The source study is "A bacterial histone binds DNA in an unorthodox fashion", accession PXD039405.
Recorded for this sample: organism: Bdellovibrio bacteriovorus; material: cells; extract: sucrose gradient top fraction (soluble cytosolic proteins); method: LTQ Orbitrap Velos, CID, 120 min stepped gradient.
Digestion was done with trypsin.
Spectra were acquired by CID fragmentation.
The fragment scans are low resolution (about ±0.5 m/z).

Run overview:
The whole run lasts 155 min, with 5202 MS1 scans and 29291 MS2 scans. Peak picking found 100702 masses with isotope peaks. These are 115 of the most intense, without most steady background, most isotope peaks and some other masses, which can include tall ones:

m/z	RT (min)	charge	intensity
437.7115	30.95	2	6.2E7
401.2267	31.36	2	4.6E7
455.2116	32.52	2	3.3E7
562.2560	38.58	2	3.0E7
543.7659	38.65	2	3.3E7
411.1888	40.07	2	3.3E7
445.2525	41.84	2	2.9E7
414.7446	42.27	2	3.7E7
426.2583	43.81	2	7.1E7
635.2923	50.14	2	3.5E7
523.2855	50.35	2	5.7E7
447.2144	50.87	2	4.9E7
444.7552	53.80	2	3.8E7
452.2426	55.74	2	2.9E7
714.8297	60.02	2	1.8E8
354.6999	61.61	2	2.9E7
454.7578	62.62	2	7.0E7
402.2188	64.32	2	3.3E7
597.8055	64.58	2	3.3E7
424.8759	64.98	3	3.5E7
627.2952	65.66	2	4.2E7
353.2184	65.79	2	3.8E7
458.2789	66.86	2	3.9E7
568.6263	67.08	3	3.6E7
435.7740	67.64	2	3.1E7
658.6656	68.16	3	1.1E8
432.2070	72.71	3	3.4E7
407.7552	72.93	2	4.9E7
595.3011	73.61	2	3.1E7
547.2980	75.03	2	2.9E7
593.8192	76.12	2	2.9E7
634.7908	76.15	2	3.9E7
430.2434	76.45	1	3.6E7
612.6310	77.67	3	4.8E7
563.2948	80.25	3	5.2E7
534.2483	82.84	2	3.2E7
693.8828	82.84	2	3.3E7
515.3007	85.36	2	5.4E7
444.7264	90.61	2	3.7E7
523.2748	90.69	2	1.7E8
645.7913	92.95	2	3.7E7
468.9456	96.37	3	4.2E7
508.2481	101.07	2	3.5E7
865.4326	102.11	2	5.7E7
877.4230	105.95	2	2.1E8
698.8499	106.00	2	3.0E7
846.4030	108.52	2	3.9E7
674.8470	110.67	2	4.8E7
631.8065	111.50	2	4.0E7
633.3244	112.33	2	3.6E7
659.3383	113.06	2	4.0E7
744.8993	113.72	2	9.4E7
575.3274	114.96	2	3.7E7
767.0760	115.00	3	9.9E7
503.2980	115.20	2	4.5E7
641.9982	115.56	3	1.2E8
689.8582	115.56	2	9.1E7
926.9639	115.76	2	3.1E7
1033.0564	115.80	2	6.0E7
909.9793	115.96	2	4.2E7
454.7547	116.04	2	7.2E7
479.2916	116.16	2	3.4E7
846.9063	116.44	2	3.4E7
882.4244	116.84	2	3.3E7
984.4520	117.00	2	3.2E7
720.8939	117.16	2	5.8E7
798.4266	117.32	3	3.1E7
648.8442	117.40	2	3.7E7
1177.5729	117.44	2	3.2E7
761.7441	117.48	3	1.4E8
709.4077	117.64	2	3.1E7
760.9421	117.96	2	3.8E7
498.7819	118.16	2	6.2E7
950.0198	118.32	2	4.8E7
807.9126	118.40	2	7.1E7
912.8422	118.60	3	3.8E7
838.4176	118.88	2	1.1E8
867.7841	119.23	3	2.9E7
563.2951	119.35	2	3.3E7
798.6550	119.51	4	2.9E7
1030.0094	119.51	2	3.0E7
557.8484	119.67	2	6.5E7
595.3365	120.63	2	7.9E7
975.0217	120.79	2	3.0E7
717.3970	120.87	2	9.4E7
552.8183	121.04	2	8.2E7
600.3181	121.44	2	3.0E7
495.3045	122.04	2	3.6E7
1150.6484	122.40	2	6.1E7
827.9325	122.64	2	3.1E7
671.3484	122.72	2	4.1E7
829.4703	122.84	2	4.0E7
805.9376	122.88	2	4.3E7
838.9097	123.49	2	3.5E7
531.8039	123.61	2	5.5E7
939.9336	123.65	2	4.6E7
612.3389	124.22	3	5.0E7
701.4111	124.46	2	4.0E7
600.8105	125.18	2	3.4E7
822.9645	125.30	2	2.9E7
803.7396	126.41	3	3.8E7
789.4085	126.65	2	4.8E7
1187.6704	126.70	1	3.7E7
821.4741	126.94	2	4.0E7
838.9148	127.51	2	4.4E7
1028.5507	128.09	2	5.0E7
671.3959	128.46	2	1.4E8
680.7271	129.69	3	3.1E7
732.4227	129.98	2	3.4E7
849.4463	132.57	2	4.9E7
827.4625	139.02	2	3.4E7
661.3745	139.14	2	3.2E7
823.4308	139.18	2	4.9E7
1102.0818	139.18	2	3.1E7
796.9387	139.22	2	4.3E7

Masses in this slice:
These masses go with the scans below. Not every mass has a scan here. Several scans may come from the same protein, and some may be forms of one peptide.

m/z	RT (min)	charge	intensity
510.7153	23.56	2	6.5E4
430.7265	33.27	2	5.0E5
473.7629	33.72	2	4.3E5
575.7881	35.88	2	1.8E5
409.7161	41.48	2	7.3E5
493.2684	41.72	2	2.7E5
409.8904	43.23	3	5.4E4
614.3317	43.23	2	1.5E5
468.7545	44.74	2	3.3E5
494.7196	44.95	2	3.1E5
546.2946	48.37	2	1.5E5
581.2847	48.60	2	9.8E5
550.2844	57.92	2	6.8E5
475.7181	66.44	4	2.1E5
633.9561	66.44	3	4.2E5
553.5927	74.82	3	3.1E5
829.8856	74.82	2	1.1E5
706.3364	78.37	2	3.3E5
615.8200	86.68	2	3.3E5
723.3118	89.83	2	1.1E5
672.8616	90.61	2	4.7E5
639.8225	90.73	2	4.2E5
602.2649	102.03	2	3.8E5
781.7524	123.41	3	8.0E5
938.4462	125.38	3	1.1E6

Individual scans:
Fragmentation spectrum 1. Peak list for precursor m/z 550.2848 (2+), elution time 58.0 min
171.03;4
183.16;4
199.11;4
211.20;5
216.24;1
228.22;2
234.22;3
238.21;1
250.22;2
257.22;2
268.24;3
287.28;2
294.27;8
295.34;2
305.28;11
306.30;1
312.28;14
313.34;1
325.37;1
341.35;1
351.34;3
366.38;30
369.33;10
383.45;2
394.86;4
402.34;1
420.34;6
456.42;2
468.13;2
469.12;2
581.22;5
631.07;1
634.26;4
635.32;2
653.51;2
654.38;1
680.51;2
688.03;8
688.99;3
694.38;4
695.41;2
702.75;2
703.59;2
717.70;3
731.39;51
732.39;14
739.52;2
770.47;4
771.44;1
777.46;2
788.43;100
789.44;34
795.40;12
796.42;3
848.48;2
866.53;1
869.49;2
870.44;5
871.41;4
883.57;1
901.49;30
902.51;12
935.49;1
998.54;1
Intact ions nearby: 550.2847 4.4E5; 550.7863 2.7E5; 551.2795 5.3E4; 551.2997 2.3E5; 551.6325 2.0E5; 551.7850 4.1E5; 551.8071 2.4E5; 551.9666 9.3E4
Proposed peptide: TPLGPDVDASK (confidence 99%)
Protein: ATP-dependent zinc metalloprotease FtsH 1 (ftsH1, Q6MLS7)
Labelled peaks:
- 788.43: y8
- 731.39: y7
- 789.44: y8 iso1
- 901.49: y9
- 366.38: y7 2+
- 732.39: y7 iso1
- 312.28: b3
- 795.40: b8
- 902.51: y9 iso1
- 305.28: y3
- 369.33: b4
- 294.27: b3-H2O
- 420.34: y4
- 581.22: b6
- 394.86: y8 2+
- 634.26: y6
- 171.03: a2
- 199.11: b2
- 770.47: y8-H2O
- 796.42: b8 iso1
- 351.34: b4-H2O
- 234.22: y2
- 777.46: b8-H2O
- 635.32: y6 iso1

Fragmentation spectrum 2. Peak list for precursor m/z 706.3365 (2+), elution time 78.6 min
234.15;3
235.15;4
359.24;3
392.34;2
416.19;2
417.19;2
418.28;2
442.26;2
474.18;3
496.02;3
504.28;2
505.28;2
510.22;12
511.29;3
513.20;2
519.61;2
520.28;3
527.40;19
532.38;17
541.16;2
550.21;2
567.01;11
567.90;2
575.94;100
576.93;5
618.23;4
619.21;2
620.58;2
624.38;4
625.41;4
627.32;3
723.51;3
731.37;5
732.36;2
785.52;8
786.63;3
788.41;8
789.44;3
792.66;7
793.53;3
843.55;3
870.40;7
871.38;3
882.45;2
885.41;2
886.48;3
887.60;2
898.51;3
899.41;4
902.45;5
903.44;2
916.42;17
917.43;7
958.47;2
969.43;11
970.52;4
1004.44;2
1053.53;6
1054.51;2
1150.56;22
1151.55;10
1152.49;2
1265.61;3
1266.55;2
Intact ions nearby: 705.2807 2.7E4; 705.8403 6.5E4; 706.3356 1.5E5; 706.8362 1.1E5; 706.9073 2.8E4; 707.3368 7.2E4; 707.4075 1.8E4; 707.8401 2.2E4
Proposed peptide: NFPHQYDSYLK (confidence 99%)
Protein: nitrite reductase (cytochrome; ammonia-forming) (nrfA, Q6MJF3)
Labelled peaks:
- 575.94: y9 2+
- 1150.56: y9
- 527.40: y8 2+
- 916.42: y7
- 510.22: y4
- 567.01: y9-H2O 2+
- 1151.55: y9 iso1
- 788.41: y6
- 917.43: y7 iso1
- 1053.53: y8
- 902.45: b7
- 624.38: b5
- 899.41: y7-NH3
- 234.15: a2
- 511.29: y4 iso1
- 898.51: y7-H2O
- 359.24: b3
- 789.44: y6 iso1
- 1265.61: b10
- 1152.49: b9
- 1266.55: b10 iso1
- 903.44: b7 iso1
- 885.41: b7-NH3
- 1054.51: y8 iso1

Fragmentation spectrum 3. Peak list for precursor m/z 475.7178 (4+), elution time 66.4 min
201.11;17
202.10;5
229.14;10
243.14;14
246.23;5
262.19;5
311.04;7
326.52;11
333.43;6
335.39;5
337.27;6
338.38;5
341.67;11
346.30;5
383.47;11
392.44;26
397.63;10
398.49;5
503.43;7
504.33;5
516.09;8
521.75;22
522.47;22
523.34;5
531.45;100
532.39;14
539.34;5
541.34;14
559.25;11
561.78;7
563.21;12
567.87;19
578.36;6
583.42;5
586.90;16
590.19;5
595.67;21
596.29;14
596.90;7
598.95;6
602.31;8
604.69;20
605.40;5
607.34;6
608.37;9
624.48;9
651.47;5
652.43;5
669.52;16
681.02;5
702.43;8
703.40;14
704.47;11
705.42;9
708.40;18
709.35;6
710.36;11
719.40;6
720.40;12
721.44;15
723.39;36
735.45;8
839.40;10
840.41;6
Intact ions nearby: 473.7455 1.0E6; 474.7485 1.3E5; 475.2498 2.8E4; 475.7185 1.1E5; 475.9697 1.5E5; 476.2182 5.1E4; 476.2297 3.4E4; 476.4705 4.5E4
Proposed peptide: AQHPEFEMFNQGTHAR (confidence 99%)
Protein: nitrite reductase (cytochrome; ammonia-forming) (nrfA, Q6MJF3)
Labelled peaks:
- 531.45: y9 2+
- 392.44: y7 2+
- 567.87: y14 3+
- 669.52: y6 or y11 2+
- 541.34: y5
- 563.21: b5
- 710.36: b6
- 559.25: b9 2+
- 839.40: b7
- 229.14: y2-NH3
- 840.41: b7 iso1
- 337.27: b3
- 246.23: y2
- 651.47: y6-H2O

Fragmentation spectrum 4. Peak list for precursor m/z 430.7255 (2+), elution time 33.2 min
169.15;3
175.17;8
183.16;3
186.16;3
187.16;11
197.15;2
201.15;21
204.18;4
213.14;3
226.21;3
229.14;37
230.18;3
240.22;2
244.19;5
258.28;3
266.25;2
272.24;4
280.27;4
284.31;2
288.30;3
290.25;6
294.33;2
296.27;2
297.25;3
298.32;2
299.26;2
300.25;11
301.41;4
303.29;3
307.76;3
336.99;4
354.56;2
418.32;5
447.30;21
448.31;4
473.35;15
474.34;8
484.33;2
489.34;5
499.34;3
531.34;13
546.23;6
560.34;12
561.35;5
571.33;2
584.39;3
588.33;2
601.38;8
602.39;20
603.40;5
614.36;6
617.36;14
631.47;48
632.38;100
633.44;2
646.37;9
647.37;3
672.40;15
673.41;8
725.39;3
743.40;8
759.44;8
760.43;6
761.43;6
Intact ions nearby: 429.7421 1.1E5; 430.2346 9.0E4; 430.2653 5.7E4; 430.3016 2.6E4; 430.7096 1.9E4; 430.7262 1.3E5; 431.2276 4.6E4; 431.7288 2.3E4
Proposed peptide: VETIQDR (confidence 99%)
Protein: nitrite reductase (cytochrome; ammonia-forming) (nrfA, Q6MJF3)
Labelled peaks:
- 632.38: y5
- 229.14: b2
- 201.15: a2
- 531.34: y4
- 175.17: y1
- 743.40: y6-H2O
- 614.36: y5-H2O
- 761.43: y6
- 290.25: y2
- 418.32: y3
- 633.44: y5 iso1
- 571.33: b5

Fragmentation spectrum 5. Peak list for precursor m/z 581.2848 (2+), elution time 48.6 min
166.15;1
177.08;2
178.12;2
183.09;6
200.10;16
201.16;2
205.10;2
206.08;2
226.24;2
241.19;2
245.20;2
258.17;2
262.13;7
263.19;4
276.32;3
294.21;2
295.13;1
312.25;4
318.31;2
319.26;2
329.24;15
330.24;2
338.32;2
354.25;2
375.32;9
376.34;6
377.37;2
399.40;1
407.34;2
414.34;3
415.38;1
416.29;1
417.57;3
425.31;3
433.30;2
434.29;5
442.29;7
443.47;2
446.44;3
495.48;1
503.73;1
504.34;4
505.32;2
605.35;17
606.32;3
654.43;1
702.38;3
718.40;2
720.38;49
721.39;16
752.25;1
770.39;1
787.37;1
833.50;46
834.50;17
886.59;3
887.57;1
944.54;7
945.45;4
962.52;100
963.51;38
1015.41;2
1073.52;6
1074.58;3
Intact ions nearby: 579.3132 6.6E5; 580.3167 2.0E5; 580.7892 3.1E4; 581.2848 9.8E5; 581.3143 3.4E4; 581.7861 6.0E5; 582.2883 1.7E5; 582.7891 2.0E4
Proposed peptide: AQEIDTEVEK (confidence 99%)
Protein: ATP-dependent zinc metalloprotease FtsH 1 (ftsH1, Q6MLS7)
Labelled peaks:
- 962.52: y8
- 720.38: y6
- 833.50: y7
- 963.51: y8 iso1
- 834.50: y7 iso1
- 605.35: y5
- 721.39: y6 iso1
- 200.10: b2
- 329.24: b3
- 375.32: y3
- 442.29: b4
- 944.54: y8-H2O
- 183.09: b2-NH3
- 1073.52: y9-NH3
- 504.34: y4
- 312.25: b3-NH3
- 606.32: y5 iso1
- 276.32: y2
- 1074.58: y9-NH3 iso1
- 414.34: a4
- 425.31: b4-NH3
- 886.59: b8
- 702.38: y6-H2O
- 1015.41: b9
- 258.17: y2-H2O
- 443.47: b4 iso1
- 505.32: y4 iso1
- 787.37: b7
- 887.57: b8 iso1

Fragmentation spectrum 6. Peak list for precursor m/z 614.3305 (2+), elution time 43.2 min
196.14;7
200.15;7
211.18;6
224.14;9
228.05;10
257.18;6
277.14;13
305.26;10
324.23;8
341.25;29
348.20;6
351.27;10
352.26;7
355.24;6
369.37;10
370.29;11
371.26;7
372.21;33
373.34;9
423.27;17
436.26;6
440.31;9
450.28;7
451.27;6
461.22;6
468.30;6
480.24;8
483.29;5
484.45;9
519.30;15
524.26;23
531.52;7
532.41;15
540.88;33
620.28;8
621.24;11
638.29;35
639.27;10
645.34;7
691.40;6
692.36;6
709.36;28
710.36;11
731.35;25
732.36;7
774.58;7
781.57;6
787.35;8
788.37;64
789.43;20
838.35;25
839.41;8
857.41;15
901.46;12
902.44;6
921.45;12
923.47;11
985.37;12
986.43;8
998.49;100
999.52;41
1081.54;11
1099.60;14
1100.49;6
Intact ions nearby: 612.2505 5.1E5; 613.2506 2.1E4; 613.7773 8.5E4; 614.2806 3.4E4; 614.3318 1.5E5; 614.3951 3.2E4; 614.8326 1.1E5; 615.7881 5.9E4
Relative to scan 1, the neutral mass is about 128.09 Da heavier. Recurring here: scan 1's y3, y7, y8 and y9. Moved by the same mass: that scan's b3 to 440.31 (b4 here), b6 to 709.36 (b7 here), b8 to 923.47 (b9 here).
Proposed peptide: KTPLGPDVDASK (confidence 99%)
Protein: ATP-dependent zinc metalloprotease FtsH 1 (ftsH1, Q6MLS7)
Labelled peaks:
- 998.49: y10
- 788.37: y8
- 999.52: y10 iso1
- 709.36: b7
- 731.35: y7
- 789.43: y8 iso1
- 423.27: b4-NH3
- 519.30: y5
- 1099.60: y11
- 901.46: y9
- 1081.54: b11
- 923.47: b9
- 710.36: b7 iso1
- 305.26: y3
- 440.31: b4
- 480.24: b5-NH3
- 732.36: y7 iso1
- 902.44: y9 iso1
- 1100.49: y11 iso1
- 691.40: b7-H2O

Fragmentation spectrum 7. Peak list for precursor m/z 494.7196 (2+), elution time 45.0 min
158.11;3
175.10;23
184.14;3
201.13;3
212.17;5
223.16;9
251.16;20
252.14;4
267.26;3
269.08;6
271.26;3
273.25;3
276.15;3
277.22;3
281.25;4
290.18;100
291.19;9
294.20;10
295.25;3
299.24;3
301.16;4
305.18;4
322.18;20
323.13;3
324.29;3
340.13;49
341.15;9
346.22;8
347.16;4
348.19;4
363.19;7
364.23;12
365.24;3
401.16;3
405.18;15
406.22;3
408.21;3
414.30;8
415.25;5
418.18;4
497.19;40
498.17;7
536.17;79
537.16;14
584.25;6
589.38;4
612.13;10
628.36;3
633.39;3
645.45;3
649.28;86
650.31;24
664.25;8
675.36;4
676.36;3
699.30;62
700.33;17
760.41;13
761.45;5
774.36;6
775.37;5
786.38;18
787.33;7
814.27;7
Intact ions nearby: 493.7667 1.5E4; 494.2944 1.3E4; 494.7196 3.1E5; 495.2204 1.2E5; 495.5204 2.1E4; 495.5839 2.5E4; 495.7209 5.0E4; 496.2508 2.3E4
Proposed peptide: AMHLMDDR (confidence 99%)
Protein: Glutaredoxin (grxC, Q6MNE8)
Labelled peaks:
- 290.18: y2
- 649.28: y5
- 536.17: y4
- 699.30: b6
- 340.13: b3
- 650.31: y5 iso1
- 175.10: y1 or a2
- 322.18: b3-H2O
- 786.38: y6
- 700.33: b6 iso1
- 405.18: y3
- 537.16: y4 iso1
- 814.27: b7
- 787.33: y6 iso1
- 584.25: b5
- 406.22: y3 iso1
- 158.11: y1-NH3

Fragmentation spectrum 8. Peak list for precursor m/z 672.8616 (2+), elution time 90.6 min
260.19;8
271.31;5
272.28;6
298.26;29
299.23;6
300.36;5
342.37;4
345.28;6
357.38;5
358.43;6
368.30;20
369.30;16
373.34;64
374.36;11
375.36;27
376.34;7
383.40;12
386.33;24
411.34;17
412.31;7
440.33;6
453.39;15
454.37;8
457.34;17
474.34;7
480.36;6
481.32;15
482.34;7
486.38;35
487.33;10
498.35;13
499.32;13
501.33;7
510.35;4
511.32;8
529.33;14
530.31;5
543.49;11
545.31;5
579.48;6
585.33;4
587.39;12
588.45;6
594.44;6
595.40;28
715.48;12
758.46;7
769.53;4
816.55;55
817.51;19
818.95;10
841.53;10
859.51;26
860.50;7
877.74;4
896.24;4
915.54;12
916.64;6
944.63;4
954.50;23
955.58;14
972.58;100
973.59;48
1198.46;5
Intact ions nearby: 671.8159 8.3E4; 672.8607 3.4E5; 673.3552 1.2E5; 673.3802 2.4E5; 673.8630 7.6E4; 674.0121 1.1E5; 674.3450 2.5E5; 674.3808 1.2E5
Proposed peptide: GMALGVTQTLPEK (confidence 99%)
Protein: ATP-dependent zinc metalloprotease FtsH 1 (ftsH1, Q6MLS7)
Labelled peaks:
- 972.58: y9
- 373.34: y3 or b4
- 816.55: y7
- 973.59: y9 iso1
- 486.38: y4
- 859.51: b9
- 954.50: b10-H2O or y9-H2O
- 817.51: y7 iso1
- 529.33: b6
- 715.48: y6
- 915.54: y8
- 587.39: y5
- 543.49: y10 2+
- 487.33: y4 iso1
- 841.53: b9-H2O
- 511.32: b6-H2O
- 260.19: b3
- 860.50: b9 iso1
- 501.33: a6
- 758.46: b8
- 916.64: y8 iso1
- 588.45: y5 iso1
- 358.43: y6 2+
- 345.28: a4
- 530.31: b6 iso1
- 944.63: a10

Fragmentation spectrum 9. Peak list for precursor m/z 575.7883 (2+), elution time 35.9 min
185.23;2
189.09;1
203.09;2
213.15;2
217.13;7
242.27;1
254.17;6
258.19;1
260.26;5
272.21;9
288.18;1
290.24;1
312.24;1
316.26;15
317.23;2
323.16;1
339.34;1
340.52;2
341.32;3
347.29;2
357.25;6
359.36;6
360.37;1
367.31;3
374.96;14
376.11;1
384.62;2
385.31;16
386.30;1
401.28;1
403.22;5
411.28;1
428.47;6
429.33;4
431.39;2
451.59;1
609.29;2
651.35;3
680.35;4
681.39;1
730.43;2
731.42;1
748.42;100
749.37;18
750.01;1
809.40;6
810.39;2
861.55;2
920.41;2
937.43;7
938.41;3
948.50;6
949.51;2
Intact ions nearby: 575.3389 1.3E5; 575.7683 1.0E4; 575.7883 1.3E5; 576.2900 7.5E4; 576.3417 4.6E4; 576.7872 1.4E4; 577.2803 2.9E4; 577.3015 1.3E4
Proposed peptide: TTSIPTSSSNR (confidence 99%)
Protein: D-ribose periplasmic binding protein (rbsB, Q6MLD7)
Labelled peaks:
- 748.42: y7
- 749.37: y7 iso1
- 385.31: b4-H2O
- 374.96: y7 2+
- 272.21: b3-H2O or y2-NH3
- 403.22: b4
- 651.35: y6
- 185.23: b2-H2O
- 203.09: b2
- 386.30: b4-H2O iso1

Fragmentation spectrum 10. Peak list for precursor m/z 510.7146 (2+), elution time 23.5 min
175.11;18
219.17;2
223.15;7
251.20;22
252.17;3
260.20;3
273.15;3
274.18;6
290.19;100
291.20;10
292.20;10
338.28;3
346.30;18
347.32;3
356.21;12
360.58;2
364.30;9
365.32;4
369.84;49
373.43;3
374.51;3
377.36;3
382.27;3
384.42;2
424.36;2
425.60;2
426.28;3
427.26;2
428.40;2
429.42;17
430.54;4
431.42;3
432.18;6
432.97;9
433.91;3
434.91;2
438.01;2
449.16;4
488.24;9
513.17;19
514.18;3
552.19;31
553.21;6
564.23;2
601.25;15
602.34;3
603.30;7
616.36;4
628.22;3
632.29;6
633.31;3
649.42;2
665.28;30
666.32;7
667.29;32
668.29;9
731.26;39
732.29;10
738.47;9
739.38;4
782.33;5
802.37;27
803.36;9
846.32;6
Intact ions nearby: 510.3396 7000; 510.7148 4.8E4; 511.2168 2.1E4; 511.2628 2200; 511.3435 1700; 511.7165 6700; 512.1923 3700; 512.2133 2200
Against scan 7, the neutral mass is about 31.99 Da heavier. Recurring here: scan 7's y2. Moved by the same mass: scan 7's b5 to 616.36, b6 to 731.26, b7 to 846.32.
Proposed peptide: AM(+15.99)HLM(+15.99)DDR (confidence 99%)
Protein: Glutaredoxin (grxC, Q6MNE8)
Labelled peaks:
- 290.19: y2
- 731.26: b6
- 552.19: y4
- 665.28: y5
- 802.37: y6
- 175.11: y1
- 356.21: b3
- 732.29: b6 iso1
- 803.36: y6 iso1
- 666.32: y5 iso1
- 846.32: b7
- 553.21: y4 iso1
- 616.36: b5
- 273.15: y2-NH3
- 219.17: b2

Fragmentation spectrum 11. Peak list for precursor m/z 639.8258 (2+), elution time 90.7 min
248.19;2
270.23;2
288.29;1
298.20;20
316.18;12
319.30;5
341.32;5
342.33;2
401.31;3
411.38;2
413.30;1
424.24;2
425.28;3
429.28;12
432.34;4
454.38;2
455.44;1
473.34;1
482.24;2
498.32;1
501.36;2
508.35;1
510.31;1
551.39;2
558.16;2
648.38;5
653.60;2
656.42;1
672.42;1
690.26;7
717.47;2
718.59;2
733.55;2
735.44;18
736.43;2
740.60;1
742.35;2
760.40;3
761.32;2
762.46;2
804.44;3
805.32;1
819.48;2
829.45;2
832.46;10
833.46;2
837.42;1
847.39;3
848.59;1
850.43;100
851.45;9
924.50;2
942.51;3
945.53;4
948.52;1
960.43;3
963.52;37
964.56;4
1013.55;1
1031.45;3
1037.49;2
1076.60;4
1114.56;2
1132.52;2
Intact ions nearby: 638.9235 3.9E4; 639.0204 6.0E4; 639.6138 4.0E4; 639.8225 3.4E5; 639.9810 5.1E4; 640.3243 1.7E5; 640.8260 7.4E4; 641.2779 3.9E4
Proposed peptide: DSLIDSESIATK (confidence 99%)
Protein: D-ribose periplasmic binding protein (rbsB, Q6MLD7)
Labelled peaks:
- 850.43: y8
- 963.52: y9
- 298.20: b3-H2O
- 735.44: y7
- 429.28: b4
- 316.18: b3
- 832.46: y8-H2O
- 851.45: y8 iso1
- 319.30: y3
- 648.38: y6
- 432.34: y4
- 964.56: y9 iso1
- 1076.60: y10
- 945.53: y9-H2O
- 401.31: a4
- 1031.45: b10
- 942.51: b9-H2O
- 960.43: b9
- 760.40: b7
- 847.39: b8
- 736.43: y7 iso1
- 482.24: y9 2+
- 717.47: y7-H2O
- 1114.56: b11-H2O
- 819.48: a8
- 411.38: b4-H2O

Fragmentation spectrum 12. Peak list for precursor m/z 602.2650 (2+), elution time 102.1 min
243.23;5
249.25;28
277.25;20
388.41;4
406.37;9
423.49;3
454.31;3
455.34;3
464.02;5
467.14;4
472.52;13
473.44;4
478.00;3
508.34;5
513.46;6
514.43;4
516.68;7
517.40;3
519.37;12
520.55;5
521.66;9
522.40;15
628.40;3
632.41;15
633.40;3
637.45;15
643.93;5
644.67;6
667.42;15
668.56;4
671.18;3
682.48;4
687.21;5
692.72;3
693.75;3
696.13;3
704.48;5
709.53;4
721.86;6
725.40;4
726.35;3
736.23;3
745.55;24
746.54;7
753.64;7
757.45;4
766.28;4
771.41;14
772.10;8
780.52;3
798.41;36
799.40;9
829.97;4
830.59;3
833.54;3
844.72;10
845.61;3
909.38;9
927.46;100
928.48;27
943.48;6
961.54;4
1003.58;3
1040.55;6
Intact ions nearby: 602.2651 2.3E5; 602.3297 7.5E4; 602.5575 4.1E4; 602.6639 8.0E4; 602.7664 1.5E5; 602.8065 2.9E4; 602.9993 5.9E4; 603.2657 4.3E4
Proposed peptide: YLEMEDFEK (confidence 99%)
Protein: ATP-dependent zinc metalloprotease FtsH 1 (ftsH1, Q6MLS7)
Labelled peaks:
- 927.46: y7
- 798.41: y6
- 249.25: a2
- 928.48: b7
- 277.25: b2
- 667.42: y5
- 519.37: b4-H2O
- 799.40: y6 iso1
- 406.37: b3
- 909.38: y7-H2O
- 1040.55: y8
- 520.55: b4-H2O iso1
- 388.41: b3-H2O
- 668.56: y5 iso1

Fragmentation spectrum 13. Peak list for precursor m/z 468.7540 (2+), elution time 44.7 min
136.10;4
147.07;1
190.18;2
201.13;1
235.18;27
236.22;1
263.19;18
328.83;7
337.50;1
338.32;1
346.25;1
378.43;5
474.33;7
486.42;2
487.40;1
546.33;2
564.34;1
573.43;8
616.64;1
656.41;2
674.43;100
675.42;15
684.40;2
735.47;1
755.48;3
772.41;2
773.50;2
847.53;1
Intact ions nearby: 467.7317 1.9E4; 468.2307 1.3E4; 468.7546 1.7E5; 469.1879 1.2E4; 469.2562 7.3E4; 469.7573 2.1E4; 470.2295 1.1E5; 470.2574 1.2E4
Proposed peptide: YVTVTPEK (confidence 99%)
Protein: D-ribose periplasmic binding protein (rbsB, Q6MLD7)
Labelled peaks:
- 674.43: y6
- 235.18: a2
- 263.19: b2
- 675.42: y6 iso1
- 573.43: y5
- 328.83: y6-H2O 2+
- 474.33: y4
- 378.43: y7-H2O 2+
- 755.48: y7-H2O
- 546.33: b5-H2O
- 656.41: y6-H2O
- 773.50: y7
- 772.41: b7-H2O
- 346.25: b3-H2O
- 564.34: b5

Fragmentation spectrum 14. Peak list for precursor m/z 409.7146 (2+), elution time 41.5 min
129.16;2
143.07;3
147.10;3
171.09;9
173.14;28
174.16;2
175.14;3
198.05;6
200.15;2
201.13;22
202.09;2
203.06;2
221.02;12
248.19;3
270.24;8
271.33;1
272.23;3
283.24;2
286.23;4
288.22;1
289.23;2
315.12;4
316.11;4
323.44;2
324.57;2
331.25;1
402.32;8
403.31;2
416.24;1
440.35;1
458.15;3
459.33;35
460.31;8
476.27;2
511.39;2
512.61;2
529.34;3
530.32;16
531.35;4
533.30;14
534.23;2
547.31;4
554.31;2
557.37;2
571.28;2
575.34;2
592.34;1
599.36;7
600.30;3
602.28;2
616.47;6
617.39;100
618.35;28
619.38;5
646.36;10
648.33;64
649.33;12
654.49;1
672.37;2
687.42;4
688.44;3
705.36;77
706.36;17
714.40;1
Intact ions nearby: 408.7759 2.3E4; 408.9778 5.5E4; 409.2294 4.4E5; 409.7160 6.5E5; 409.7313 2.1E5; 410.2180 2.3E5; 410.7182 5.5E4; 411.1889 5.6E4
Proposed peptide: LGDGDITK (confidence 99%)
Protein: nitrite reductase (cytochrome; ammonia-forming) (nrfA, Q6MJF3)
Labelled peaks:
- 705.36: y7
- 648.33: y6
- 706.36: y7 iso1
- 533.30: y5
- 649.33: y6 iso1
- 171.09: b2
- 286.23: b3
- 687.42: y7-H2O
- 248.19: y2
- 458.15: b5
- 143.07: a2
- 147.10: y1
- 534.23: y5 iso1
- 476.27: y4

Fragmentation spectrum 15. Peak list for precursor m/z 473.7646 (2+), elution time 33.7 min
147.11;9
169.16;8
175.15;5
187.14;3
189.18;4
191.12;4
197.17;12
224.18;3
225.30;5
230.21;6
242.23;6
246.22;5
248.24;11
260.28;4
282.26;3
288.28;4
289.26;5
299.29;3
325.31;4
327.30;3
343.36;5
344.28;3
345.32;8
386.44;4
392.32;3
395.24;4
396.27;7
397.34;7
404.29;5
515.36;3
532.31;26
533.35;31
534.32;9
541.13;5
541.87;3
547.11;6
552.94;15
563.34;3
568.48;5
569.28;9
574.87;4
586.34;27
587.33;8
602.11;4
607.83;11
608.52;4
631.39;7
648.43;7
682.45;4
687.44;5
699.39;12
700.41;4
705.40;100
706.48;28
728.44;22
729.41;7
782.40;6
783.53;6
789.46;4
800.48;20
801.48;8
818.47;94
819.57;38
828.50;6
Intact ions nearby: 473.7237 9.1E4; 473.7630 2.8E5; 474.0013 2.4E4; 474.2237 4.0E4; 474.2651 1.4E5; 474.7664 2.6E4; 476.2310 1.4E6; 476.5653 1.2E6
Against scan 14, this peptide measures about 128.10 Da heavier. Shared peaks include scan 14's y1, y2, y5, y6 and y7. Shifted by that mass: that scan's b2 to 299.29 (b3 here), b5 to 586.34 (b6 here).
Proposed peptide: KLGDGDITK (confidence 99%)
Protein: nitrite reductase (cytochrome; ammonia-forming) (nrfA, Q6MJF3)
Labelled peaks:
- 705.40: y7
- 818.47: y8
- 819.57: y8 iso1
- 533.35: y5
- 706.48: y7 iso1
- 586.34: b6
- 800.48: b8
- 699.39: b7
- 248.24: y2
- 534.32: y5 iso1
- 569.28: b6-NH3
- 147.11: y1
- 587.33: b6 iso1
- 631.39: y6-NH3
- 397.34: b4-NH3
- 648.43: y6
- 396.27: b4-H2O
- 242.23: b2
- 782.40: b8-H2O
- 343.36: y3-H2O
- 225.30: b2-NH3
- 687.44: y7-H2O
- 682.45: b7-NH3
- 700.41: b7 iso1
- 515.36: y5-H2O
- 282.26: b3-NH3
- 299.29: b3
- 224.18: b2-H2O

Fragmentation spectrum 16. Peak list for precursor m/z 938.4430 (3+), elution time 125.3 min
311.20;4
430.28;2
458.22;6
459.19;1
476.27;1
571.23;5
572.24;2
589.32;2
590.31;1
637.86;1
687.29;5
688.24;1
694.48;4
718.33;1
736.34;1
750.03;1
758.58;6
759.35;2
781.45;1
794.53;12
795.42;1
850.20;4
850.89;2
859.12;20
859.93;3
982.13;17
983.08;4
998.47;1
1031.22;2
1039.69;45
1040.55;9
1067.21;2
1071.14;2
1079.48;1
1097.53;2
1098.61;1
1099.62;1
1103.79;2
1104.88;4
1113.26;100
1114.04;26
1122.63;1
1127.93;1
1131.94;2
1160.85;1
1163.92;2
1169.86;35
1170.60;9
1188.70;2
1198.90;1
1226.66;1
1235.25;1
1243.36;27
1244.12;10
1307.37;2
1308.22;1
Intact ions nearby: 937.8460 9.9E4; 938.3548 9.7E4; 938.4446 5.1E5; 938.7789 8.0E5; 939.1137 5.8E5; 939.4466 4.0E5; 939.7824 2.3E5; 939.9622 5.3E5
Proposed peptide: Q(+0.98)AQFLFDFVEAENSSGFHAPQESAR (confidence 80%); else QAQ(+0.98)FLFDFVEAENSSGFHAPQESAR (confidence 5%)
Protein: a variant or close relative of nitrite reductase (cytochrome; ammonia-forming) (nrfA, Q6MJF3)
Labelled peaks, taking the likeliest candidate:
- 1113.26: y20 2+
- 1039.69: y19 2+
- 1169.86: y21 2+
- 1243.36: y22 2+
- 859.12: y16 2+
- 982.13: y18 2+
- 794.53: y15 2+
- 458.22: b4-H2O
- 687.29: y6
- 571.23: b5-H2O
- 694.48: y13 2+
- 311.20: b3-H2O
- 1307.37: y23 2+
- 459.19: b4-H2O iso1
- 688.24: y6 iso1

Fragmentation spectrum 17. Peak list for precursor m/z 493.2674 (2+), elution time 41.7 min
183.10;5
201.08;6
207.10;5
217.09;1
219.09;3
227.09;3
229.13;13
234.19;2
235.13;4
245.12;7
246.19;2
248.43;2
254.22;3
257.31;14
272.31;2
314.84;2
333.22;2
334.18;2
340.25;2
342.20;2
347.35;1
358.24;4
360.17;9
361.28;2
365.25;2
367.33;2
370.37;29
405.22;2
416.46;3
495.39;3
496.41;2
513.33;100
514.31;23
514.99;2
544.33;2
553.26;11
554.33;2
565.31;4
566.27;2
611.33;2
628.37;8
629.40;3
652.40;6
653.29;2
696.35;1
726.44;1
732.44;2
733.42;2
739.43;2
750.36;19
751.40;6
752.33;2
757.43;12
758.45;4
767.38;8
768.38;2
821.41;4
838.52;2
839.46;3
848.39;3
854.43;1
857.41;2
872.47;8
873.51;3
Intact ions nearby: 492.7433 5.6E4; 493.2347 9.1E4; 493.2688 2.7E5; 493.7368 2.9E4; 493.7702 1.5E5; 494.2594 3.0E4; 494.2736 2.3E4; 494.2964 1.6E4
Proposed peptide: LDEDPRLK (confidence 99%)
Protein: nitrite reductase (cytochrome; ammonia-forming) (nrfA, Q6MJF3)
Labelled peaks:
- 513.33: y4
- 370.37: y6-H2O 2+
- 514.31: y4 iso1
- 257.31: y4 2+
- 229.13: b2
- 757.43: y6
- 553.26: b5-NH3
- 872.47: y7
- 628.37: y5
- 201.08: a2
- 358.24: b3
- 758.45: y6 iso1
- 821.41: b7-H2O
- 839.46: b7
- 873.51: y7 iso1
- 495.39: y4-H2O
- 629.40: y5 iso1
- 340.25: b3-H2O
- 611.33: y5-NH3
- 554.33: b5-NH3 iso1

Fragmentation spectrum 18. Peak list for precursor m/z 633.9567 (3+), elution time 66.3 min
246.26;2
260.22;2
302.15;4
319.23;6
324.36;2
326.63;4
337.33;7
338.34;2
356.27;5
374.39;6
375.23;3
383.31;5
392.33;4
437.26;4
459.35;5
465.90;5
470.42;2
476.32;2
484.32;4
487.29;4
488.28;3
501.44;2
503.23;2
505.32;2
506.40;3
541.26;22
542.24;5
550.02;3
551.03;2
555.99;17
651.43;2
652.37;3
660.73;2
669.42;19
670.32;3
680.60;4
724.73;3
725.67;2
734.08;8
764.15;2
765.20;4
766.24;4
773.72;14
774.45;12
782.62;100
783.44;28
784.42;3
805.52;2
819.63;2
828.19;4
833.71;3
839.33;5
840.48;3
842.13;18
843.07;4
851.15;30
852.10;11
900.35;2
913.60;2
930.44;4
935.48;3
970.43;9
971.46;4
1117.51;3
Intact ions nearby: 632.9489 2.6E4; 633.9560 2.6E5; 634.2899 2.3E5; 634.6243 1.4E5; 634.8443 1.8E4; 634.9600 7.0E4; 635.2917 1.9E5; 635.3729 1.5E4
The same neutral mass as scan 3, in a different charge state and at about the same time. The peaks in common include scan 3's b3, b7, y2 and y5.
Proposed peptide: AQHPEFEMFNQGTHAR (confidence 99%)
Protein: nitrite reductase (cytochrome; ammonia-forming) (nrfA, Q6MJF3)
Labelled peaks:
- 782.62: y13 2+
- 851.15: y14 2+
- 541.26: y5
- 669.42: y6
- 842.13: y14-H2O 2+
- 773.72: y13-H2O 2+ or y13-NH3 2+
- 970.43: b8
- 734.08: y12 2+
- 337.33: b3
- 319.23: b3-H2O
- 839.33: b7
- 383.31: y3
- 542.24: y5 iso1
- 465.90: y8 2+
- 971.46: b8 iso1
- 484.32: y4
- 930.44: y8
- 840.48: b7 iso1
- 670.32: y6 iso1
- 1117.51: b9
- 652.37: y6-NH3
- 246.26: y2
- 651.43: y6-H2O

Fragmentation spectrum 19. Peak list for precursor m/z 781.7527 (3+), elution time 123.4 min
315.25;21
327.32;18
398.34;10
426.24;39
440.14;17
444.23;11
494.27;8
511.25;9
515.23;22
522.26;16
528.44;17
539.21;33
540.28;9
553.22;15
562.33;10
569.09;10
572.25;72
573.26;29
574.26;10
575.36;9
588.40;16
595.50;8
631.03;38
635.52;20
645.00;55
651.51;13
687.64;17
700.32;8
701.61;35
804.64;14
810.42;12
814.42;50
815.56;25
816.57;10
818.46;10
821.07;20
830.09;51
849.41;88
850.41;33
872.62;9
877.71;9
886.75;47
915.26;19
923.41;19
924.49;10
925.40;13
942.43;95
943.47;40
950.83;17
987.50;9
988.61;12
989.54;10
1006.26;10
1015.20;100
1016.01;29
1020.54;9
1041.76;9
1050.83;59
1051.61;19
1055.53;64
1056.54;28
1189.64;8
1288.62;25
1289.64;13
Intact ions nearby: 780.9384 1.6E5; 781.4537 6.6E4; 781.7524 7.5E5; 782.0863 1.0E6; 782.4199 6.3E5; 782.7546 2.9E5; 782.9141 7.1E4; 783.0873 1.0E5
Proposed peptide: no peptide assigned

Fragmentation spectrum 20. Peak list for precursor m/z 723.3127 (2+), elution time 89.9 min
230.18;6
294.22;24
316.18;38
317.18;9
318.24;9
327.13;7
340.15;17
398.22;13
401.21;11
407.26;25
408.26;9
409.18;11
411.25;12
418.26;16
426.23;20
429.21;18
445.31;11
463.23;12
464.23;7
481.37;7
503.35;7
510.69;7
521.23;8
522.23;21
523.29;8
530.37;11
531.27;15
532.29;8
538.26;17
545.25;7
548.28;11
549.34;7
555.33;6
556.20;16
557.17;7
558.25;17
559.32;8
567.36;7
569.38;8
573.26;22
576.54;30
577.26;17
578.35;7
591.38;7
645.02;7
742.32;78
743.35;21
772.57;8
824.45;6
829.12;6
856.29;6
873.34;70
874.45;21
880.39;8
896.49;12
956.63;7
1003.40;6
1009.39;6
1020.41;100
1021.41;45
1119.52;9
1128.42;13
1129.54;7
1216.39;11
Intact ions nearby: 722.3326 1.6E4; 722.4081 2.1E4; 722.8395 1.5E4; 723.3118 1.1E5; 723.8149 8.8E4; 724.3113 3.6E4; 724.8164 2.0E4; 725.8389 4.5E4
Proposed peptide: DNPVFMGM(+15.99)GYGNK (confidence 99%)
Protein: ATP-dependent zinc metalloprotease FtsH 1 (ftsH1, Q6MLS7)
Labelled peaks:
- 1020.41: y9
- 742.32: y7
- 873.34: y8
- 1021.41: y9 iso1
- 573.26: b5
- 874.45: y8 iso1
- 426.23: b4
- 538.26: y5
- 556.20: b5-NH3
- 1128.42: b10
- 398.22: a4
- 463.23: y4-H2O
- 409.18: b4-NH3
- 1119.52: y10
- 880.39: a8
- 521.23: y5-NH3
- 327.13: b3
- 545.25: a5
- 1129.54: b10 iso1
- 481.37: y4
- 557.17: b5-NH3 iso1
- 510.69: y9 2+
- 230.18: b2
- 856.29: y8-NH3
- 555.33: b5-H2O
- 1003.40: y9-NH3

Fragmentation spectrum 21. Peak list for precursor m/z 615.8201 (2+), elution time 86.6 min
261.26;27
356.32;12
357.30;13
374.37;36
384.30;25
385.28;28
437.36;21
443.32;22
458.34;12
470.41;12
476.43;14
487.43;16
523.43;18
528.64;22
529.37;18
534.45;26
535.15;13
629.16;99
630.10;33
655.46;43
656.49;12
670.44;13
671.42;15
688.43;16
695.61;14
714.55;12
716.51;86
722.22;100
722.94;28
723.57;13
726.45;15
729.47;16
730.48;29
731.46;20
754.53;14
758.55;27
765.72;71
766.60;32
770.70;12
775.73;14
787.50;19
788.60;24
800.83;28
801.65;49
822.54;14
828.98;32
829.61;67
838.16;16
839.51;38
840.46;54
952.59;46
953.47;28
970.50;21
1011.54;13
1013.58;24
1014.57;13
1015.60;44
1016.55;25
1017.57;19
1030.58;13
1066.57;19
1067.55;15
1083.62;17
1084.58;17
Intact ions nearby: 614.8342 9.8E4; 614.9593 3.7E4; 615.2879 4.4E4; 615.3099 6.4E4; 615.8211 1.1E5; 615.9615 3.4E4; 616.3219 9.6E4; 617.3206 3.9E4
Proposed peptide: QSGELDNILNK (confidence 99%)
Protein: D-ribose periplasmic binding protein (rbsB, Q6MLD7)
Labelled peaks:
- 716.51: y6
- 829.61: y7
- 840.46: b8-NH3
- 952.59: b9-H2O
- 1015.60: y9
- 839.51: b8-H2O
- 374.37: y3
- 953.47: b9-H2O iso1
- 385.28: b4-NH3
- 261.26: y2
- 384.30: b4-H2O
- 1016.55: y9 iso1
- 970.50: b9
- 1066.57: b10-H2O
- 1084.58: b10
- 487.43: y4
- 726.45: b7-H2O
- 357.30: y3-NH3
- 356.32: y3-H2O
- 470.41: y4-NH3

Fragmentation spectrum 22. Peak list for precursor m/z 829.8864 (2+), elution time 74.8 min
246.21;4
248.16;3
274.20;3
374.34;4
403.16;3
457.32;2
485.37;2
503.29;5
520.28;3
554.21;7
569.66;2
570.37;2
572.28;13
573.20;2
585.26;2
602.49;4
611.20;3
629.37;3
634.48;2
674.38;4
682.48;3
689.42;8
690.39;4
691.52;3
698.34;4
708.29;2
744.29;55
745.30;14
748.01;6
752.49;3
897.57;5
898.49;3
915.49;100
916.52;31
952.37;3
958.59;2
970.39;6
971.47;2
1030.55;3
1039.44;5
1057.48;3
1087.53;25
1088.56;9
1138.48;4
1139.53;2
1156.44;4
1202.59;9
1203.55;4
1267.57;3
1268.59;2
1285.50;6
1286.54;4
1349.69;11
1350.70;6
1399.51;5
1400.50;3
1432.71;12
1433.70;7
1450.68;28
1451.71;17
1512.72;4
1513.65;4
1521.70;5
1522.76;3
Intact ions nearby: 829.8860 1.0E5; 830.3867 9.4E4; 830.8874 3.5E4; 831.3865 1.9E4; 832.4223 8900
Proposed peptide: HATFDGDPESVENIK (confidence 99%)
Protein: D-ribose periplasmic binding protein (rbsB, Q6MLD7)
Labelled peaks:
- 915.49: y8
- 744.29: b7
- 916.52: y8 iso1
- 1450.68: y13
- 1087.53: y10
- 1451.71: y13 iso1
- 745.30: b7 iso1
- 572.28: b5
- 1432.71: y13-H2O
- 1349.69: y12
- 1088.56: y10 iso1
- 1202.59: y11
- 689.42: y6
- 554.21: b5-H2O
- 1350.70: y12 iso1
- 970.39: b9
- 1285.50: b12
- 1521.70: y14
- 1039.44: b10-H2O
- 503.29: y4
- 1399.51: b13
- 1156.44: b11
- 374.34: y3
- 1512.72: b14
- 1203.55: y11 iso1
- 690.39: y6 iso1
- 1138.48: b11-H2O
- 1286.54: b12 iso1
- 602.49: y5
- 1513.65: b14 iso1
- 952.37: b9-H2O
- 1522.76: y14 iso1
- 1030.55: y9
- 1057.48: b10
- 629.37: b6
- 1400.50: b13 iso1
- 611.20: b6-H2O
- 1267.57: b12-H2O
- 457.32: b4
- 1139.53: b11-H2O iso1
- 573.20: b5 iso1
- 485.37: y4-H2O
- 1268.59: b12-H2O iso1
- 971.47: b9 iso1
- 585.26: y5-NH3

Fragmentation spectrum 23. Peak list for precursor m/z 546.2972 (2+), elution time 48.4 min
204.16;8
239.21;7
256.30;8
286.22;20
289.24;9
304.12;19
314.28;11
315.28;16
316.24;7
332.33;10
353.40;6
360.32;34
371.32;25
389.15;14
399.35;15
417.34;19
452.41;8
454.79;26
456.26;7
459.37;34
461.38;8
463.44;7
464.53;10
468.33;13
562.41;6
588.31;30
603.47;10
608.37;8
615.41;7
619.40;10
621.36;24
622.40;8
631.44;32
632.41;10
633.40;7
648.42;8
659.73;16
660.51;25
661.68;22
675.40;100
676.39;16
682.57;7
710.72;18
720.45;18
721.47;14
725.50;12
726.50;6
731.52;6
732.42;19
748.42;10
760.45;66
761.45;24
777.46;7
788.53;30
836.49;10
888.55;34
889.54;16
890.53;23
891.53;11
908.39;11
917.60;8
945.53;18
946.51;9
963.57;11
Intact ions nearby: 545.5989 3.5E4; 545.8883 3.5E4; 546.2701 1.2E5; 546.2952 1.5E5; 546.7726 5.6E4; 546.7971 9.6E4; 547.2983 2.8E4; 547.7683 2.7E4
Proposed peptide: VRDLFEQGK (confidence 99%)
Protein: ATP-dependent zinc metalloprotease FtsH 1 (ftsH1, Q6MLS7)
Labelled peaks:
- 760.45: b6
- 888.55: b7
- 631.44: b5
- 371.32: b3
- 761.45: b6 iso1
- 732.42: a6
- 945.53: b8
- 315.28: y3-NH3
- 889.54: b7 iso1
- 721.47: y6
- 314.28: y3-H2O
- 836.49: y7
- 603.47: a5
- 632.41: b5 iso1
- 332.33: y3
- 946.51: b8 iso1
- 917.60: a8
- 204.16: y2
- 461.38: y4
- 608.37: y5
- 256.30: b2
- 239.21: b2-NH3
- 353.40: b3-H2O

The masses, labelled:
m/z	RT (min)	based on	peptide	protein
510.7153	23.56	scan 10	AM(+15.99)HLM(+15.99)DDR	grxC
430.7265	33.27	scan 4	VETIQDR	nrfA
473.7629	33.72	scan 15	KLGDGDITK	nrfA
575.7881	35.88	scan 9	TTSIPTSSSNR	rbsB
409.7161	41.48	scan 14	LGDGDITK	nrfA
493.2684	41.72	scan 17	LDEDPRLK	nrfA
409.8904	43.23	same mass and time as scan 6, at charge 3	KTPLGPDVDASK	ftsH1
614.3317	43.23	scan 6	KTPLGPDVDASK	ftsH1
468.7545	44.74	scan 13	YVTVTPEK	rbsB
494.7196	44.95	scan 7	AMHLMDDR	grxC
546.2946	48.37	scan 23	VRDLFEQGK	ftsH1
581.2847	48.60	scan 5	AQEIDTEVEK	ftsH1
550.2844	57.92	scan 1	TPLGPDVDASK	ftsH1
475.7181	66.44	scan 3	AQHPEFEMFNQGTHAR	nrfA
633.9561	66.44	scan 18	AQHPEFEMFNQGTHAR	nrfA
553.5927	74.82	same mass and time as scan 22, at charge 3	HATFDGDPESVENIK	rbsB
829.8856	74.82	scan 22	HATFDGDPESVENIK	rbsB
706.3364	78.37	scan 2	NFPHQYDSYLK	nrfA
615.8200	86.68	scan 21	QSGELDNILNK	rbsB
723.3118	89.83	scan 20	DNPVFMGM(+15.99)GYGNK	ftsH1
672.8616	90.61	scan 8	GMALGVTQTLPEK	ftsH1
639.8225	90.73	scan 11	DSLIDSESIATK	rbsB
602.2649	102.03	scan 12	YLEMEDFEK	ftsH1
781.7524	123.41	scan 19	not assigned	-
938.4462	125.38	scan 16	Q(+0.98)AQFLFDFVEAENSSGFHAPQESAR (uncertain)	a variant or close relative of nrfA

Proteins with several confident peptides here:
- Scans 1, 5, 6, 8, 12, 20 and 23: 7 peptides of ATP-dependent zinc metalloprotease FtsH 1 (ftsH1, Q6MLS7). These scans cover residues 244-252, 348-359, 390-398, 451-463, 530-542 and 551-560 of its 645 residues.
- Scans 2, 3, 4, 14, 15, 16, 17 and 18: 7 peptides of nitrite reductase (cytochrome; ammonia-forming) (nrfA, Q6MJF3) or of its close relatives.
- Scans 9, 11, 13, 21 and 22: 5 peptides of D-ribose periplasmic binding protein (rbsB, Q6MLD7). These scans cover residues 261-275, 338-345, 352-362, 460-471 and 578-588 of its 600 residues.